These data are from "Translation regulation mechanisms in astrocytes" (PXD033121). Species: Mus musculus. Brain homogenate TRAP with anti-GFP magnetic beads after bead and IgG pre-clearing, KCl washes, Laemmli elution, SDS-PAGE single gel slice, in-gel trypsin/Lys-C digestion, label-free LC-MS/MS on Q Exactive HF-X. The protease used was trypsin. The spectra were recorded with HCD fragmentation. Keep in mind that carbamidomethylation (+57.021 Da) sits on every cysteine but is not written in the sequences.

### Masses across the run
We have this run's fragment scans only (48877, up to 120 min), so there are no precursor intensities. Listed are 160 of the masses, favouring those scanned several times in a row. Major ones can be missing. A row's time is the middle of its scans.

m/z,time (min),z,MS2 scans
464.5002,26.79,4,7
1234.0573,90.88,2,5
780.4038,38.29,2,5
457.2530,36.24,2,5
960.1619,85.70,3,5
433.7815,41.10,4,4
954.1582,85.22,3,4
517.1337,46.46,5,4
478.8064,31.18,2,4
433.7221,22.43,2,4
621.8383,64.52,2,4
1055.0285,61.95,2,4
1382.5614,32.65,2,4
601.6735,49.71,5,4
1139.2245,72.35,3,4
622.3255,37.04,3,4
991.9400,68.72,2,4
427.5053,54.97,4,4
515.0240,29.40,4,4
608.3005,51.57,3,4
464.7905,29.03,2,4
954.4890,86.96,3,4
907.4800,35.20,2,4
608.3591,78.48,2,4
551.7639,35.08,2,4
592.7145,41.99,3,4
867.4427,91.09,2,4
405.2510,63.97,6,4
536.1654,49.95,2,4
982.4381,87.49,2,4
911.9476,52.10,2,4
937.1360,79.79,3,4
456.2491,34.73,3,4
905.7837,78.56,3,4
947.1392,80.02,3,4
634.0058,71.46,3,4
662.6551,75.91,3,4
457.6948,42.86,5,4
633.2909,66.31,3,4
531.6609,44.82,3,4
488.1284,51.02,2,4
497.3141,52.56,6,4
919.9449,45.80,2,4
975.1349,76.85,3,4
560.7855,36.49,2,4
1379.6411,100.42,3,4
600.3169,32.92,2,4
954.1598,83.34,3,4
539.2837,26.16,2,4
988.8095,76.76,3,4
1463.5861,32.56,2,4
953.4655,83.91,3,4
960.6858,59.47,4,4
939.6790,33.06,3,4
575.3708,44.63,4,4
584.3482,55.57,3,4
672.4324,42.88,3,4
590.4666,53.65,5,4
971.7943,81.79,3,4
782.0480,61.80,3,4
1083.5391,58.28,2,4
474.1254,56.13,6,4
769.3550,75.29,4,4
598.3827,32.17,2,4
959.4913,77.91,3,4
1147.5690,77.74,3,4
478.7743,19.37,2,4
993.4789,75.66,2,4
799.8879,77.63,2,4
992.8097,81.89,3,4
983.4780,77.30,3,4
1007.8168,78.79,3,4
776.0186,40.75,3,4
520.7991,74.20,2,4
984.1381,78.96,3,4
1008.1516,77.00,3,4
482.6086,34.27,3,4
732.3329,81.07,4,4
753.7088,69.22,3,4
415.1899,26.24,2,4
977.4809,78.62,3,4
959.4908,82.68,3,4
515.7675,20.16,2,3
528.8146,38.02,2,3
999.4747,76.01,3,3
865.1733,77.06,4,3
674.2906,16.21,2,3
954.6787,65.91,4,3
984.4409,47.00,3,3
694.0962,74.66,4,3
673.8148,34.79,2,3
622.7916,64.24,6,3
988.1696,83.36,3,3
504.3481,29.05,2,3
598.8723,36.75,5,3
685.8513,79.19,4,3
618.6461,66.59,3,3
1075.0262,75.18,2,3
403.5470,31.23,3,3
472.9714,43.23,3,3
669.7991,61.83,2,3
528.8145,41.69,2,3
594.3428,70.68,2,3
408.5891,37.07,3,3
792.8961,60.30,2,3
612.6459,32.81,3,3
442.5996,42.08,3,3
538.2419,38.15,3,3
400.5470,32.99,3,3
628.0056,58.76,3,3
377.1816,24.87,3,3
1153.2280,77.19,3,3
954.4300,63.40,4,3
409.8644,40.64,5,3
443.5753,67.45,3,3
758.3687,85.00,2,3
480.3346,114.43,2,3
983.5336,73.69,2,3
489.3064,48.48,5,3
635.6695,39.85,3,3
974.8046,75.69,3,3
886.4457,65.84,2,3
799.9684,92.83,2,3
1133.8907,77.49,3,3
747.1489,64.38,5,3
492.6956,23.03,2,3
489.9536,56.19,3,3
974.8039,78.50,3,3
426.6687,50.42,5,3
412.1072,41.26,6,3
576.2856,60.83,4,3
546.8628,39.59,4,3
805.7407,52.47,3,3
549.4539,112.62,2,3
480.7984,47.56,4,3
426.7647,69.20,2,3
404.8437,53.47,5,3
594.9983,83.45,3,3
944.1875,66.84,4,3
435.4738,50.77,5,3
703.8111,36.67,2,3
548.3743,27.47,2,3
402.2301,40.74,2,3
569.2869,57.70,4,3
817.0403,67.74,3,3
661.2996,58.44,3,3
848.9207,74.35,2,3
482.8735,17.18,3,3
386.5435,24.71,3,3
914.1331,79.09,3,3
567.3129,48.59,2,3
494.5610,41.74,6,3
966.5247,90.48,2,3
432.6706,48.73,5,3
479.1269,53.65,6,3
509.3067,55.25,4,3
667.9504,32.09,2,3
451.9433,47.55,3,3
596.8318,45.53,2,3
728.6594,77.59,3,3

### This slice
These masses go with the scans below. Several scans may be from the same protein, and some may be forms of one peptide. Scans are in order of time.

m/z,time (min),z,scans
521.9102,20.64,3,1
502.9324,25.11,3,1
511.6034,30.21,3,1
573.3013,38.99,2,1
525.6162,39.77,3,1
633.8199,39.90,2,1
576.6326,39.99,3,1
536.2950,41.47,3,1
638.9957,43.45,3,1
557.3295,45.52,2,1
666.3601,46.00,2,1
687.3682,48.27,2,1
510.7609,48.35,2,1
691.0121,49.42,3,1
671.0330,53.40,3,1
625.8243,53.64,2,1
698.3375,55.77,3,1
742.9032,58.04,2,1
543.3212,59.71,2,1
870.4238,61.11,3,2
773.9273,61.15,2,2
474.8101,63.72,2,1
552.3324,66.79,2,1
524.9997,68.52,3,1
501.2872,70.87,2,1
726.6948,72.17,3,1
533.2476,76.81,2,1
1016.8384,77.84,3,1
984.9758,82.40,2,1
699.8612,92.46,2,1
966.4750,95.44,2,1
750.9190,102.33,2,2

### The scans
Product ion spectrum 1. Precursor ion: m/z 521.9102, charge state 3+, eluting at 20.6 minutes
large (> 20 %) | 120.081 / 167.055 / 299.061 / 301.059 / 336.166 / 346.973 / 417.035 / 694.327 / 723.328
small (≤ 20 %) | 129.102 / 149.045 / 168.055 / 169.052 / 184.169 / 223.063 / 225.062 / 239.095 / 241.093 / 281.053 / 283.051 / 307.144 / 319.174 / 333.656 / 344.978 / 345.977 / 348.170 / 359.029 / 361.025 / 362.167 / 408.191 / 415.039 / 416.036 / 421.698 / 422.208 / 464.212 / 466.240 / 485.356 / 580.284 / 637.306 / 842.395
Peak assignments: y3 at 319.174, y4 at 466.240, y6 at 580.284, y7 at 637.306, y8 at 694.327, b8^2+ at 333.656, b9 at 723.328, b9^2+ at 362.167, b11^2+ at 464.212, F immonium at 120.081
Putative peptide: SRHGGGGGGFGGGGFGSR 90%

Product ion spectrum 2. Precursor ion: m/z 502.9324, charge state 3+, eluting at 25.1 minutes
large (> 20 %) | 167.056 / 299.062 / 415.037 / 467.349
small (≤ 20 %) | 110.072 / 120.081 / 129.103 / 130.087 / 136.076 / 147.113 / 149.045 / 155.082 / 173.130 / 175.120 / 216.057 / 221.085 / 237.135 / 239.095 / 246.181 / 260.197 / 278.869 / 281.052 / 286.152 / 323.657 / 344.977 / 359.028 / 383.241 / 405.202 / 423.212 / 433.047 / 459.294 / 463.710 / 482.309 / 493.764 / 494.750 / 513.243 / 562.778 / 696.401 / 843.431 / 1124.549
Peak assignments: y1 at 147.113, y2 at 246.181, y3 at 383.241, y4 at 482.309, y6 at 696.401, b2 at 286.152, b3 at 423.212, b8^2+ at 463.710, b9^2+ at 513.243, b10 at 1124.549, b10^2+ at 562.778, y1-18 at 129.103, y1-17 at 130.087, b3-18 at 405.202, b6-18^2+ at 323.657, H immonium at 110.072, F immonium at 120.081
Putative peptide: ERHPGSFDVVHVK 99%

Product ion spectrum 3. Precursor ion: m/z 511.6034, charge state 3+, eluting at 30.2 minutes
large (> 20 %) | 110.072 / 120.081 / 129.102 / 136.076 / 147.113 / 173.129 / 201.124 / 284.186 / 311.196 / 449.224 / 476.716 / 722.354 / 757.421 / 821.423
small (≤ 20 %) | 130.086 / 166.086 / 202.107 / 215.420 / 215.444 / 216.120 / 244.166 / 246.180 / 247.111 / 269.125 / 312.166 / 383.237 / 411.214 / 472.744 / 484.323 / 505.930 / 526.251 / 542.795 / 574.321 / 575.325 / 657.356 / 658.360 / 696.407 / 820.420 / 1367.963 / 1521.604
Peak assignments: y1 at 147.113, y2 at 246.180, y3 at 383.237, y6 at 696.407, y10^2+ at 542.795, b2 at 312.166, b3 at 449.224, b8^2+ at 476.716, b9^2+ at 526.251, y1-18 at 129.102, y1-17 at 130.086, prec-17^3+ at 505.930, H immonium at 110.072, F immonium at 120.081
Putative peptide: [+26.0157]-ERHPGSFDVVHVK 45%

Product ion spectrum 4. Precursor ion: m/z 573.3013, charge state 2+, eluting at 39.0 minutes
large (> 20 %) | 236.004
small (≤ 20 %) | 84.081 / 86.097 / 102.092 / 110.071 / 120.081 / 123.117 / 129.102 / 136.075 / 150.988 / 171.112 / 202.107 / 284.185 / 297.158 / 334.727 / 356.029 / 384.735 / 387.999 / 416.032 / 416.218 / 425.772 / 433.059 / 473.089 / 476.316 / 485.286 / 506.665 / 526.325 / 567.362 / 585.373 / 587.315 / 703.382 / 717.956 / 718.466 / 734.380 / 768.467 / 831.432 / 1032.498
Peak assignments: y7 at 587.315, y8 at 734.380, y9 at 831.432, y9^2+ at 416.218, y12 at 1032.498, b2 at 171.112, y1-18 at 129.102, b4-18 at 297.158, K-17 immonium at 84.081, L/I immonium at 86.097, F immonium at 120.081
Putative peptide: LGGSPFGPAGTGK 90%

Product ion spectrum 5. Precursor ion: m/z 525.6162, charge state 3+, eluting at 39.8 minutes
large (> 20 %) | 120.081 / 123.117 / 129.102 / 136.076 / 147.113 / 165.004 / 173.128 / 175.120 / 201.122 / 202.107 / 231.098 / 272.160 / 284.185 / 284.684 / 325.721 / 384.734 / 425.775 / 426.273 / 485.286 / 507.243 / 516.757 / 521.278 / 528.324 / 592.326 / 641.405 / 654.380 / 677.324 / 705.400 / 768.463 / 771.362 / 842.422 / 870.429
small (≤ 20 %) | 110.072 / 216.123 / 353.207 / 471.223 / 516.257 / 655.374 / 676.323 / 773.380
Peak assignments: nothing assigned
Putative peptide: no confident match

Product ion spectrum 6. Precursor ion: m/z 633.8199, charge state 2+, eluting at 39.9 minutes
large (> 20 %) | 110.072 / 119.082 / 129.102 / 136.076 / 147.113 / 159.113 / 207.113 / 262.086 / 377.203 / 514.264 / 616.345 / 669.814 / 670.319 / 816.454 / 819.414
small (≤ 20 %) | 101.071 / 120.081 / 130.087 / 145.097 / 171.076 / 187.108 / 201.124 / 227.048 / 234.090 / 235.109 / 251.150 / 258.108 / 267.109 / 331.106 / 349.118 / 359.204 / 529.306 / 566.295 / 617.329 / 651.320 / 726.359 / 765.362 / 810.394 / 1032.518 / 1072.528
Peak assignments: y3 at 359.204, y5 at 529.306, y6 at 616.345, y8 at 816.454, y10 at 1032.518, b2 at 235.109, a2 at 207.113, Y immonium at 136.076
Putative peptide: YASESISGIPSR 90%

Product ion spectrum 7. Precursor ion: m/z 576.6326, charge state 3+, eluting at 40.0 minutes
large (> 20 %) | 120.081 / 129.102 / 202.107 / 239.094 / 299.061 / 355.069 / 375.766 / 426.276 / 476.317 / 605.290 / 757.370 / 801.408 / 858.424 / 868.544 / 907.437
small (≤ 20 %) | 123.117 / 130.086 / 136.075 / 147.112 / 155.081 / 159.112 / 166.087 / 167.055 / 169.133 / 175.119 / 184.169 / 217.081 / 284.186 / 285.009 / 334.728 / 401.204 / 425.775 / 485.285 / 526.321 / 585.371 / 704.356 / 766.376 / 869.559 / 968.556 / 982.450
Peak assignments: y1 at 175.119, y5 at 605.290, y6 at 704.356, y7 at 801.408, y7^2+ at 401.204, y8 at 858.424, b6 at 757.370
Putative peptide: KELEEQLGPVAEETR 90%

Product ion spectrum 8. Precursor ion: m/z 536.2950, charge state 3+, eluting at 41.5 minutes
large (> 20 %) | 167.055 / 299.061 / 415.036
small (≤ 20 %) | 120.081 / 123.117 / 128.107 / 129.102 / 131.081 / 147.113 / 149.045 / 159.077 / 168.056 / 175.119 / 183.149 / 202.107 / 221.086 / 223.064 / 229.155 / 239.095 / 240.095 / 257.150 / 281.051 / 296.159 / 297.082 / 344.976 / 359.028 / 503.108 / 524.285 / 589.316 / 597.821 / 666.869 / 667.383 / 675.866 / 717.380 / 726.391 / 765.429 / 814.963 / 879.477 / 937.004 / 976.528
Peak assignments: y1 at 147.113, y8 at 879.477, y9 at 976.528, y10^2+ at 524.285, y11^2+ at 597.821, y13^2+ at 675.866, y14^2+ at 726.391, b2 at 257.150, y1-18 at 129.102, y14-18^2+ at 717.380, b3-18 at 296.159, a1 at 128.107, a2 at 229.155, F immonium at 120.081
Putative peptide: [+42.0106]-LTGVFAPRPSTGPHK 70%

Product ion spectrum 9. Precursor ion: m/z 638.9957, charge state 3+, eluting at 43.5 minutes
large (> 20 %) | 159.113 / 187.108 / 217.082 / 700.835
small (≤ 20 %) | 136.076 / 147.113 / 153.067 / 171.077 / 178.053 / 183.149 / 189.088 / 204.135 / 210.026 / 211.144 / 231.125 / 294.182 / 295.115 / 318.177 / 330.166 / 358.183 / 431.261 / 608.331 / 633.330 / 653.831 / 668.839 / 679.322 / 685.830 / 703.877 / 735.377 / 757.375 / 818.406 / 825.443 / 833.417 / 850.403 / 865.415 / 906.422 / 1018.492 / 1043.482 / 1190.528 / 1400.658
Peak assignments: nothing assigned
Putative peptide: no confident match

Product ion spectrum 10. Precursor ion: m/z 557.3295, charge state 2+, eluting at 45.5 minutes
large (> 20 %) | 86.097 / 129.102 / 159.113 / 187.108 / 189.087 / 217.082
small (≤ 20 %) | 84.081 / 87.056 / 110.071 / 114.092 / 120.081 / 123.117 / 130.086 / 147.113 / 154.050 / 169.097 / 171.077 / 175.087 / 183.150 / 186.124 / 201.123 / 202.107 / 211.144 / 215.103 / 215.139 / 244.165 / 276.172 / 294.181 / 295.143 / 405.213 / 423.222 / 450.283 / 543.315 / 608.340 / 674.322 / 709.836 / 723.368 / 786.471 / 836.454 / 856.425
Peak assignments: y1 at 147.113, y2 at 244.165, y7 at 786.471, y8^2+ at 450.283, b2 at 215.103, y1-18 at 129.102, y1-17 at 130.086, a2 at 187.108, K-17 immonium at 84.081, L/I immonium at 86.097
Putative peptide: VDISDVKIPK 90%

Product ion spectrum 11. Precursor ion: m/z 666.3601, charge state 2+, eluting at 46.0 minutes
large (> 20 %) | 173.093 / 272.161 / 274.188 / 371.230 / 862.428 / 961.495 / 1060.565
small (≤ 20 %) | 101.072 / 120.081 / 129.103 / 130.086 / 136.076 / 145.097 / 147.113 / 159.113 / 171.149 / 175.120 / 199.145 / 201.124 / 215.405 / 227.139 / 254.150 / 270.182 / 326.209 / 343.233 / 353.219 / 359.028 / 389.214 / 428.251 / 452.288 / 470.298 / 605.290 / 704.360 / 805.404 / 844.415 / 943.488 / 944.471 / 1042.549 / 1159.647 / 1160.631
Peak assignments: y1 at 175.120, y2 at 274.188, y3 at 389.214, y5 at 605.290, y6 at 704.360, y7 at 805.404, y8 at 862.428, y9 at 961.495, y10 at 1060.565, b2 at 173.093, b3 at 272.161, b4 at 371.230, b5 at 470.298, y8-18 at 844.415, y9-18 at 943.488, y9-17 at 944.471, y10-18 at 1042.549, b3-18 at 254.150, b4-18 at 353.219, b5-18 at 452.288, a2 at 145.097, a4 at 343.233, internal VV-28 at 171.149, internal VV at 199.145, internal TV at 201.124, internal AVV at 270.182
Putative peptide: TAVVVGTVTDDVR 99%

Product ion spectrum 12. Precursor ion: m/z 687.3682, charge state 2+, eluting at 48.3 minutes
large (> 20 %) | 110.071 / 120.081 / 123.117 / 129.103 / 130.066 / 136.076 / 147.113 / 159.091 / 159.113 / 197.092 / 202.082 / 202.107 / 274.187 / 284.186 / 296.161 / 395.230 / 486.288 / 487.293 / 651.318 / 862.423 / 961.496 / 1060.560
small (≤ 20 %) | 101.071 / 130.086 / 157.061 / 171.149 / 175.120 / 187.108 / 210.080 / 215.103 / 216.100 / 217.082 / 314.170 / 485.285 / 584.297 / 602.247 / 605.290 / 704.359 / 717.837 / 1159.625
Peak assignments: y1 at 175.120, y2 at 274.187, y5 at 605.290, y6 at 704.359, y8 at 862.423, y9 at 961.496, y10 at 1060.560, y11 at 1159.625, b2 at 215.103, b3 at 314.170, b2-18 at 197.092, b3-18 at 296.161, b4-18 at 395.230, a2 at 187.108, internal TD at 217.082
Putative peptide: [+42.0106]-TAVVVGTVTDDVR 50%

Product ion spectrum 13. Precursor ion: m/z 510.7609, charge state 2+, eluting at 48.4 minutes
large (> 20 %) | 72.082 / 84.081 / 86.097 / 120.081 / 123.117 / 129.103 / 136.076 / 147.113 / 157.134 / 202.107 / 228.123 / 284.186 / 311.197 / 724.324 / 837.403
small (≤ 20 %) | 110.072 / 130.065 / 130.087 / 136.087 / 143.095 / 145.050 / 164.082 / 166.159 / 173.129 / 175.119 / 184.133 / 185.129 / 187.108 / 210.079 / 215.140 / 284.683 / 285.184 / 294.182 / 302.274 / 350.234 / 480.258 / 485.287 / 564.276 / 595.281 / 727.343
Peak assignments: y1 at 147.113, y2 at 294.182, b1 at 164.082, b5 at 564.276, b6 at 727.343, y1-18 at 129.103, y1-17 at 130.087, a1 at 136.087, K-17 immonium at 84.081, L/I immonium at 86.097, H immonium at 110.072, F immonium at 120.081, Y immonium at 136.076
Putative peptide: [+26.0157]-HLTDAYFK 60%

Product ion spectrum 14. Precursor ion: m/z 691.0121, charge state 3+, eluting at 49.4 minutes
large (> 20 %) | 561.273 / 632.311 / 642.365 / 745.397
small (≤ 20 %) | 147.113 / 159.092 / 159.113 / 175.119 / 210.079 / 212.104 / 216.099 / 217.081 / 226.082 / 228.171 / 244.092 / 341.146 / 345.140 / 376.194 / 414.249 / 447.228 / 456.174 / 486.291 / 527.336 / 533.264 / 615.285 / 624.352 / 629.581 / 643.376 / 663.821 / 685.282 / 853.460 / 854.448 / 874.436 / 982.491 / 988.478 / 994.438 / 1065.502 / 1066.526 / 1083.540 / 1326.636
Peak assignments: y1 at 175.119, y3 at 376.194, y4 at 447.228, y5 at 561.273, y6 at 632.311, y7 at 745.397, y8 at 874.436, y9 at 988.478, b2 at 228.171, b3 at 414.249, b4 at 527.336, b5 at 642.365, b7 at 853.460, b8 at 982.491, b9 at 1083.540, b11 at 1326.636, b11^2+ at 663.821, y6-17 at 615.285, b5-18 at 624.352, b9-17 at 1066.526, b9-18^2+ at 533.264, internal PN at 212.104, internal TN at 216.099, internal NE-18 at 226.082, internal NE at 244.092, internal PNE at 341.146, internal NET at 345.140, internal DPNE at 456.174, internal PNETNE at 685.282, W immonium at 159.092
Putative peptide: KVWLDPNETNEIANANSR 99%

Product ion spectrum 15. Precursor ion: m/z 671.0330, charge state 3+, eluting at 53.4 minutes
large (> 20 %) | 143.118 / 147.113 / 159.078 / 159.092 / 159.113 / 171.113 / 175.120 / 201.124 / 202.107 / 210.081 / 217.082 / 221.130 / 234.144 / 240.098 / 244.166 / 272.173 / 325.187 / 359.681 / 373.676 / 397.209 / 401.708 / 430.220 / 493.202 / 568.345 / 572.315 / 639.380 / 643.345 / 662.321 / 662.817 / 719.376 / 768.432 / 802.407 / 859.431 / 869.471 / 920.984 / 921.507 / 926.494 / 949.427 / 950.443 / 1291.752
Peak assignments: nothing assigned
Putative peptide: unassigned

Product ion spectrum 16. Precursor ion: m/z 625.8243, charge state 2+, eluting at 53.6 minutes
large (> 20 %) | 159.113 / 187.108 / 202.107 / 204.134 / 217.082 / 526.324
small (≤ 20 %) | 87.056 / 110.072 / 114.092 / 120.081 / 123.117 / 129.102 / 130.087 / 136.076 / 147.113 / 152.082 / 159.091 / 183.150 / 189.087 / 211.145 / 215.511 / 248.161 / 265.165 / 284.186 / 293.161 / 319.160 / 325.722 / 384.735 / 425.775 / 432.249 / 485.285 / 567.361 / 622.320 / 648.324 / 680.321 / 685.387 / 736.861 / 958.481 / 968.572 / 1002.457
Peak assignments: y1 at 147.113, y2 at 248.161, y8 at 958.481, b2 at 293.161, y1-18 at 129.102, y1-17 at 130.087, a1 at 152.082, a2 at 265.165, H immonium at 110.072, F immonium at 120.081, Y immonium at 136.076
Putative peptide: [+42.0106]-HIYFITGETK 35%

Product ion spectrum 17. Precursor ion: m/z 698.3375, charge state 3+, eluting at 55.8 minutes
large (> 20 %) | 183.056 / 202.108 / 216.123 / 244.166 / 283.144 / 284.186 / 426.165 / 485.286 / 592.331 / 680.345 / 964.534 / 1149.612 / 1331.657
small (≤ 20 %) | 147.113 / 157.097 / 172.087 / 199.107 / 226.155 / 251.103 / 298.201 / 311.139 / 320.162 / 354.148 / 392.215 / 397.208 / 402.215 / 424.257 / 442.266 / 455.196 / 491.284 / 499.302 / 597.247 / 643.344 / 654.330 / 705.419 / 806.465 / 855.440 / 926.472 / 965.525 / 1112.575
Peak assignments: y1 at 147.113, y4 at 392.215, y5 at 491.284, y6 at 592.331, y7 at 705.419, y8 at 806.465, y10 at 964.534, y12 at 1149.612
Putative peptide: GSTSFDYWGQGTTLTVSSAK 90%

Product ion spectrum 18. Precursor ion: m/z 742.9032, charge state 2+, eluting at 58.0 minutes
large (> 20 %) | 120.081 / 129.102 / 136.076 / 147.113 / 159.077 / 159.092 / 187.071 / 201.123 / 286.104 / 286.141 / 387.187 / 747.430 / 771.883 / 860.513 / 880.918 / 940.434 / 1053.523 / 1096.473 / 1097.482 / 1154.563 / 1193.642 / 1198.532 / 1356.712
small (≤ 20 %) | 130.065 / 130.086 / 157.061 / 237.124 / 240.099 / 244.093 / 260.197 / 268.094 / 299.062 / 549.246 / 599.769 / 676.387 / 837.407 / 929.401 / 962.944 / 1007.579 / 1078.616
Peak assignments: y1 at 147.113, y2 at 260.197, y6 at 676.387, y7 at 747.430, y8 at 860.513, y9 at 1007.579, y10 at 1078.616, y11 at 1193.642, y12 at 1356.712, y1-18 at 129.102, y1-17 at 130.086, F immonium at 120.081, Y immonium at 136.076
Putative peptide: KYDAFLASESLIK 99%

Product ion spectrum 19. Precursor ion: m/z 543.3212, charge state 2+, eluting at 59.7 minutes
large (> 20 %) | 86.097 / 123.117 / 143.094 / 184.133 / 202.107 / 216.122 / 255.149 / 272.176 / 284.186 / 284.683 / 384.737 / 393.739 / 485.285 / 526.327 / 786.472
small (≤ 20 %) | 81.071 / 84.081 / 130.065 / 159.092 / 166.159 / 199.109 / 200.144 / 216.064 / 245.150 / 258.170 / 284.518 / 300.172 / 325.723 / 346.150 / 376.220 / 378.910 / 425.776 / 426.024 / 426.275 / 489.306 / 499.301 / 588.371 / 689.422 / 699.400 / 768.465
Peak assignments: y4 at 376.220, y5 at 489.306, y6 at 588.371, y7 at 689.422, y8 at 786.472, y8^2+ at 393.739, b2 at 300.172, y8-18 at 768.465, y8-18^2+ at 384.737, a2 at 272.176, K-17 immonium at 84.081, L/I immonium at 86.097, W immonium at 159.092
Putative peptide: WLPTVIAASK 99%

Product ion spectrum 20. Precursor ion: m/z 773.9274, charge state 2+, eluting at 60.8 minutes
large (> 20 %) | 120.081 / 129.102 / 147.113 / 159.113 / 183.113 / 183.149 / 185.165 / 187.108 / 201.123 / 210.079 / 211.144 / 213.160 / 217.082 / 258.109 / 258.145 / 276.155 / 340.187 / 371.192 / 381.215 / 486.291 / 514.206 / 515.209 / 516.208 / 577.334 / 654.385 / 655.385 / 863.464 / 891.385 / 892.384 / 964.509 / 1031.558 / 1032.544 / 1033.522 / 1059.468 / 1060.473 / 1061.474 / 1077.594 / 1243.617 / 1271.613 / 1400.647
Peak assignments: y1 at 147.113, y3 at 381.215, y5 at 577.334, y8 at 863.464, y9 at 964.509, y10 at 1077.594, b2 at 213.160, y1-18 at 129.102, a2 at 185.165, internal LEQ at 371.192, F immonium at 120.081
Putative peptide: VLEQLTGQTPVFSK 99%

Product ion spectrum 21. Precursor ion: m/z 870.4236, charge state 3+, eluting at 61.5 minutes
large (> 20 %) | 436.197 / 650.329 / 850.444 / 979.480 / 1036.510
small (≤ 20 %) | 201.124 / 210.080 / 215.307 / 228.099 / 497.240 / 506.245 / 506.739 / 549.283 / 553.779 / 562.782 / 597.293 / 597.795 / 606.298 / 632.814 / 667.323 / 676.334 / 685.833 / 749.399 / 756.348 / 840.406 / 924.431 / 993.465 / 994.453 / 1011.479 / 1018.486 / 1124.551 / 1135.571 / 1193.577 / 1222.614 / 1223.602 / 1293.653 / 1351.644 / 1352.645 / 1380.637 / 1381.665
Peak assignments: y7 at 924.431, y8 at 1011.479, y8^2+ at 506.245, y9 at 1124.551, y9^2+ at 562.782, y11 at 1352.645, y8-18 at 993.465, y8-17 at 994.453, y8-18^2+ at 497.240, y9-18^2+ at 553.779, y21-18^2+ at 1222.614
Putative peptide: FEVNVAELPEEIDISTYIEQS[+27.9949]R 25%; or FEVNVAELPEEIDIST[+27.9949]YIEQSR 10%
These differ only in where the modification sits.

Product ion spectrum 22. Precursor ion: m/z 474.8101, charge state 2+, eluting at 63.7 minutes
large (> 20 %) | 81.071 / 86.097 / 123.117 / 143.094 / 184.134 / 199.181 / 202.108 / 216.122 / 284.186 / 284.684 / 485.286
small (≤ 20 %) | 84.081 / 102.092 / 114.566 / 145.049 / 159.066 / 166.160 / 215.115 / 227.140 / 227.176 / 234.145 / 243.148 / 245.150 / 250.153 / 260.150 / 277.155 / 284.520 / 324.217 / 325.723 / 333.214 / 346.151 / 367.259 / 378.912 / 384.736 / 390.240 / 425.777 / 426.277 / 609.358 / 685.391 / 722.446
Peak assignments: y2 at 234.145, y3 at 333.214, y5 at 609.358, y6 at 722.446, b2 at 227.176, a2 at 199.181, K-17 immonium at 84.081, L/I immonium at 86.097
Putative peptide: LLIYLVSK 95%

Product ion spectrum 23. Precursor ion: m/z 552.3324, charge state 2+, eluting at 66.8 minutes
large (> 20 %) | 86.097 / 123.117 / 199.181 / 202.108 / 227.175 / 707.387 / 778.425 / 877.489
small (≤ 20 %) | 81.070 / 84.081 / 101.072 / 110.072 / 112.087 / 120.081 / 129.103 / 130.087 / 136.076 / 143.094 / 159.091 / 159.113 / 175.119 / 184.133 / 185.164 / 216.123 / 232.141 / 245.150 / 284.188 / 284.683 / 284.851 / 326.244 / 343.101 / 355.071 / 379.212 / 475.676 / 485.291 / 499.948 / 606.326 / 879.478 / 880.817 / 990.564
Peak assignments: y1 at 175.119, y2 at 232.141, y3 at 379.212, y5 at 606.326, y6 at 707.387, y7 at 778.425, y8 at 877.489, y9 at 990.564, b2 at 227.175, b3 at 326.244, a2 at 199.181, L/I immonium at 86.097, R-17 immonium at 112.087, F immonium at 120.081
Putative peptide: ILVATNLFGR 99%

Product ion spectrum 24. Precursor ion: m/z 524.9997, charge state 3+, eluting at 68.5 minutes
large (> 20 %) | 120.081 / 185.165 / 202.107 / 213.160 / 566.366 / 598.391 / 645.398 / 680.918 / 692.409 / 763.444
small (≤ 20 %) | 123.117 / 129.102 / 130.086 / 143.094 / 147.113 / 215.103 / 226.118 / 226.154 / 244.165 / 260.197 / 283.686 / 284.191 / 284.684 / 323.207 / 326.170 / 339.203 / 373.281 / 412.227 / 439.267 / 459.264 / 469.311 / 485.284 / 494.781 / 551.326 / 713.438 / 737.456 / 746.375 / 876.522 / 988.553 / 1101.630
Peak assignments: y1 at 147.113, y2 at 260.197, y3 at 373.281, y5 at 598.391, y11^2+ at 645.398, y12^2+ at 680.918, y13^2+ at 737.456, b2 at 213.160, y1-18 at 129.102, y1-17 at 130.086, a2 at 185.165, internal PQ at 226.118, internal LPD at 326.170, internal PQI at 339.203, internal PLRLPD at 692.409
Putative peptide: VIAPLRLPDPQILK 99%

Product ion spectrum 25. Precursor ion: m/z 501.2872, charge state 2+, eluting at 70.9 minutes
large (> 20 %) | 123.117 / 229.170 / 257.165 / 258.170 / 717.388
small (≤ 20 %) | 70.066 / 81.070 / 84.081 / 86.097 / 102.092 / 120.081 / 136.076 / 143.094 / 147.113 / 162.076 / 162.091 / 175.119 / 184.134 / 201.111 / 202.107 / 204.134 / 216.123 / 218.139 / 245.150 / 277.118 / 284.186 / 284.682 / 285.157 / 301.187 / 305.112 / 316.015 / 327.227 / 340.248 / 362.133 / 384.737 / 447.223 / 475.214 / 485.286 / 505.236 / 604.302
Peak assignments: y1 at 147.113, y2 at 204.134, y3 at 301.187, b2 at 305.112, b3 at 362.133, b4 at 475.214, a1 at 162.091, a2 at 277.118, a4 at 447.223, P immonium at 70.066, K-17 immonium at 84.081, L/I immonium at 86.097, Y immonium at 136.076
Putative peptide: [+26.0157]-YDGIILPGK 40%

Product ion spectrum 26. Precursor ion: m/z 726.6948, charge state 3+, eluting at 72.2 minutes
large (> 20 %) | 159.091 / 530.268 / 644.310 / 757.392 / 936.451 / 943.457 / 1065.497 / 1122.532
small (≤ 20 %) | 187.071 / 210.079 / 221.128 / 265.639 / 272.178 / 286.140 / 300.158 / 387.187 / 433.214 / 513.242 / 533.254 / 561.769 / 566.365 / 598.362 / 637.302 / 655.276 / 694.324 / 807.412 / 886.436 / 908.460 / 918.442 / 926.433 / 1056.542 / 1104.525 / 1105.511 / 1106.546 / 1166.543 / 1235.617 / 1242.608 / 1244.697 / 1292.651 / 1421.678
Peak assignments: nothing assigned
Putative peptide: unknown

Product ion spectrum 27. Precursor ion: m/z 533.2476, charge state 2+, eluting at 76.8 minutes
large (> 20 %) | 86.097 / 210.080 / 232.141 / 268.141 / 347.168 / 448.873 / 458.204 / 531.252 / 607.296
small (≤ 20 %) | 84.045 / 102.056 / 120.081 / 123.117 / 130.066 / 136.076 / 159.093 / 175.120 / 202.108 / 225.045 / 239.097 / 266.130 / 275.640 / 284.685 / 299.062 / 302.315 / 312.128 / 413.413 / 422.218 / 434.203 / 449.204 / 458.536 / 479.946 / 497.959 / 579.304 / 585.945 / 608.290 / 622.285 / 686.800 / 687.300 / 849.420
Peak assignments: y1 at 175.120, y2 at 232.141, y3 at 347.168, y4 at 434.203, y6 at 622.285, b5 at 531.252, b5^2+ at 266.130
Putative peptide: ARTDSTSDGR 99%

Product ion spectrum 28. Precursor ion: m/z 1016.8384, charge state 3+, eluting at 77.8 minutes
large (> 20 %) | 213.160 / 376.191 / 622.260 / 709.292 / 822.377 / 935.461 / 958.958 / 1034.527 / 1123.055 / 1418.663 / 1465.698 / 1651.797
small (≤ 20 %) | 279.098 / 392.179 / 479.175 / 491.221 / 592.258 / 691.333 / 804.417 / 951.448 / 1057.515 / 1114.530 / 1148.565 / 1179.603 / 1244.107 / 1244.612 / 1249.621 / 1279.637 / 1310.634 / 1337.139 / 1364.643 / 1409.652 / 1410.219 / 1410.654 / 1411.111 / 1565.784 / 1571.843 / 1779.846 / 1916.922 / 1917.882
Peak assignments: y3 at 376.191, y4 at 491.221, y5 at 622.260, y6 at 709.292, y7 at 822.377, y8 at 935.461, y9 at 1034.527, y10 at 1148.565, y11 at 1249.621, y12 at 1364.643, y13 at 1465.698, y15 at 1651.797, y16 at 1779.846, y17 at 1916.922, y17^2+ at 958.958, y20^2+ at 1123.055, y21^2+ at 1179.603, y22^2+ at 1244.107, y25^2+ at 1418.663, b2 at 213.160, b6 at 691.333, b7 at 804.417, b19^2+ at 1057.515, b23^2+ at 1279.637, b24^2+ at 1337.139, y20-17^2+ at 1114.530, y25-18^2+ at 1409.652, b14-18 at 1565.784, internal YD at 279.098, internal LYD at 392.179, internal YDAE at 479.175, y22^2+ iso1 at 1244.612
Putative peptide: VLYDAEISQIHQSVTDTNVILSMDNSR 99%

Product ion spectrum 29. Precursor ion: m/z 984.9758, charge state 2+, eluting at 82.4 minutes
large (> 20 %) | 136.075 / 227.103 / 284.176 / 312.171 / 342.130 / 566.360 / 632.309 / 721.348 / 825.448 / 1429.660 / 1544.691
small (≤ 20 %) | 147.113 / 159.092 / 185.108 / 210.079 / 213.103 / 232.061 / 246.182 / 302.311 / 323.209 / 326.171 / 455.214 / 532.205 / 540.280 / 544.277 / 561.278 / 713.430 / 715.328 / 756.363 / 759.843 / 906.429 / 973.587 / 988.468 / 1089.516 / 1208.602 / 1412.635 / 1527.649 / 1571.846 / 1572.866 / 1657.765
Peak assignments: y5 at 561.278, y6 at 632.309, y9 at 988.468, y10 at 1089.516, y13 at 1429.660, y13^2+ at 715.328, y14 at 1544.691, y15 at 1657.765, b2 at 312.171, b4 at 540.280, y13-17 at 1412.635, y14-17 at 1527.649, a2 at 284.176, internal LDP at 326.171, W immonium at 159.092
Putative peptide: [+26.0157]-VWLDPNETNEIANANSR 35%

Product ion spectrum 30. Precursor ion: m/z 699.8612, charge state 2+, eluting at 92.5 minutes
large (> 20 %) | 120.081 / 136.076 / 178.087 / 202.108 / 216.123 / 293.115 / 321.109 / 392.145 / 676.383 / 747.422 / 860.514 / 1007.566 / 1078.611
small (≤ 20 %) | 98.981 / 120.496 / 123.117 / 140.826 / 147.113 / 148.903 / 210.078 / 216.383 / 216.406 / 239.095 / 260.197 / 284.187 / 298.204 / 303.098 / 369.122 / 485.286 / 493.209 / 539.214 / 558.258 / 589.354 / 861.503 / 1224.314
Against scan 18, the neutral mass is about 86.08 Da lighter. Recurring here: that scan's y1, y2, y6, y7, y8, y9 and y10.
Peak assignments: y1 at 147.113, y2 at 260.197, y5 at 589.354, y6 at 676.383, y7 at 747.422, y8 at 860.514, y9 at 1007.566, y10 at 1078.611, b2 at 321.109, b3 at 392.145, b4 at 539.214, b2-18 at 303.098, a1 at 178.087, a2 at 293.115, F immonium at 120.081, Y immonium at 136.076
Putative peptide: [+42.0106]-YDAFLASESLIK 85%

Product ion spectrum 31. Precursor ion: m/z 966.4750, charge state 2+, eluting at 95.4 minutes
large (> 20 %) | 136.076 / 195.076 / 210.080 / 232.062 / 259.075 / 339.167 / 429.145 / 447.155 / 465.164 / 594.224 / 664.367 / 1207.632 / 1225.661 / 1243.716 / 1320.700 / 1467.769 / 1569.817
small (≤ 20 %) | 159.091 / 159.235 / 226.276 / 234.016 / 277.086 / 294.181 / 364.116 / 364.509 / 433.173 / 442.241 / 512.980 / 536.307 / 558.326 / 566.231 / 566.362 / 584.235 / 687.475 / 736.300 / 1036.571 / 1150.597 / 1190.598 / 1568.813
Peak assignments: y2 at 294.181, y4 at 536.307, y5 at 664.367, y9 at 1036.571, y10 at 1150.597, y11 at 1207.632, y12 at 1320.700, y13 at 1467.769, y14 at 1568.813, b2 at 277.086, b3 at 364.116, b4 at 465.164, y11-17 at 1190.598, b2-18 at 259.075, b4-18 at 447.155, b5-18 at 594.224, y14 iso1 at 1569.817
Putative peptide: [+42.0106]-M[+15.9949]SSTFIGNSTAIQELFK 90%

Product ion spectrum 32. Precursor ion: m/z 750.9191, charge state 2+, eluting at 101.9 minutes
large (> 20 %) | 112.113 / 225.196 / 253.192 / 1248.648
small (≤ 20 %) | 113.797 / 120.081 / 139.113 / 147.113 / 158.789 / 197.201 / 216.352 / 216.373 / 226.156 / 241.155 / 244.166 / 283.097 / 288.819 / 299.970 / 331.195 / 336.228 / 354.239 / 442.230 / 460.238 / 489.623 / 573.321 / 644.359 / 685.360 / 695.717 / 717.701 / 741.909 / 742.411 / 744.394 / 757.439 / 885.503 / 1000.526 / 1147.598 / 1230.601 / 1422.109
Peak assignments: y1 at 147.113, y2 at 244.166, y3 at 331.195, y4 at 460.238, y5 at 573.321, y6 at 644.359, y7 at 757.439, y8 at 885.503, y9 at 1000.526, y10 at 1147.598, y11 at 1248.648, b2 at 253.192, b3 at 354.239, b6 at 744.394, y2-18 at 226.156, y4-18 at 442.230, b3-18 at 336.228, a1 at 112.113, a2 at 225.196, prec-18^2+ at 741.909, prec-17^2+ at 742.411, F immonium at 120.081
Putative peptide: [+26.0157]-ILTFDQLALESPK 80%

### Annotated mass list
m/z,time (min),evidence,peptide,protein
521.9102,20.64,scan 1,SRHGGGGGGFGGGGFGSR,"KRT2 of Homo sapiens (or a close relative), a contaminant"
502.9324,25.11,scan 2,ERHPGSFDVVHVK,Rps4x
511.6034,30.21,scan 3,[+26.0157]-ERHPGSFDVVHVK (only a guess),"Rps4x, if the peptide is right"
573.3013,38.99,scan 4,LGGSPFGPAGTGK,Dync1h1
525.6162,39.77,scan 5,unknown,-
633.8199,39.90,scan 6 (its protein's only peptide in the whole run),YASESISGIPSR,Igkv5-48 (rests on one peptide)
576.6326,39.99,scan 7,KELEEQLGPVAEETR,Apoe
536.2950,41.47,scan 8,[+42.0106]-LTGVFAPRPSTGPHK (uncertain),"Rps4x, if the peptide is right"
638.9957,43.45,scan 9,unknown,-
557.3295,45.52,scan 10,VDISDVKIPK,Rpl6
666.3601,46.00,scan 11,TAVVVGTVTDDVR,Rpl18
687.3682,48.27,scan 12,[+42.0106]-TAVVVGTVTDDVR (only a guess),"Rpl18, if the peptide is right"
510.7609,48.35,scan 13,[+26.0157]-HLTDAYFK (uncertain),"Rpl6, if the peptide is right"
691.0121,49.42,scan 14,KVWLDPNETNEIANANSR,Rpl19
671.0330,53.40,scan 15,unknown,-
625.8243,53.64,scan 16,[+42.0106]-HIYFITGETK (only a guess),"Hsp90aa1, if the peptide is right"
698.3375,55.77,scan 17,GSTSFDYWGQGTTLTVSSAK,MAb 31C6 heavy chain (A0A0B6VMB2)
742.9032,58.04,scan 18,KYDAFLASESLIK,Rpl10a
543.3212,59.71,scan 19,WLPTVIAASK,Atg7
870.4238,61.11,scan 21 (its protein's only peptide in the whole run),FEVNVAELPEEIDISTYIEQS[+27.9949]R (only a guess),"Ddx39a, if the peptide is right (rests on one peptide)"
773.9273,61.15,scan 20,VLEQLTGQTPVFSK,Rpl11
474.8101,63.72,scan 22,LLIYLVSK,Igk
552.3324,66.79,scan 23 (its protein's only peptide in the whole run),ILVATNLFGR,Ddx39a (or a close relative) (rests on one peptide)
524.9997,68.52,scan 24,VIAPLRLPDPQILK,Grn
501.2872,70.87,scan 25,[+26.0157]-YDGIILPGK (only a guess),"Rpl11, if the peptide is right"
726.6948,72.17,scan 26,unknown,-
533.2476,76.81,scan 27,ARTDSTSDGR,Dync1h1
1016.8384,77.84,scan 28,VLYDAEISQIHQSVTDTNVILSMDNSR,"KRT2 of Homo sapiens (or a close relative), a contaminant"
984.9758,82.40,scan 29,[+26.0157]-VWLDPNETNEIANANSR (only a guess),"Rpl19, if the peptide is right"
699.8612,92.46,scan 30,[+42.0106]-YDAFLASESLIK,Rpl10a
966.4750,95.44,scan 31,[+42.0106]-M[+15.9949]SSTFIGNSTAIQELFK,Tubb3
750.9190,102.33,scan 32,[+26.0157]-ILTFDQLALESPK (uncertain),"Rpl18, if the peptide is right"

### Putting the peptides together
- Scans 1 and 28: 2 peptides of Keratin, type II cytoskeletal 2 epidermal (KRT2, P35908, Homo sapiens), a common contaminant. These scans cover residues 44-61 and 315-341 of its 639 residues.
- Scans 4 and 27: 2 peptides of Cytoplasmic dynein 1 heavy chain 1 (Dync1h1, Q9JHU4). These scans cover residues 1898-1910 and 4362-4371 of its 4644 residues.
- Scans 18 and 30: 2 peptides of Large ribosomal subunit protein uL1 (Rpl10a, P53026). These scans cover residues 106-118 of its 217 residues.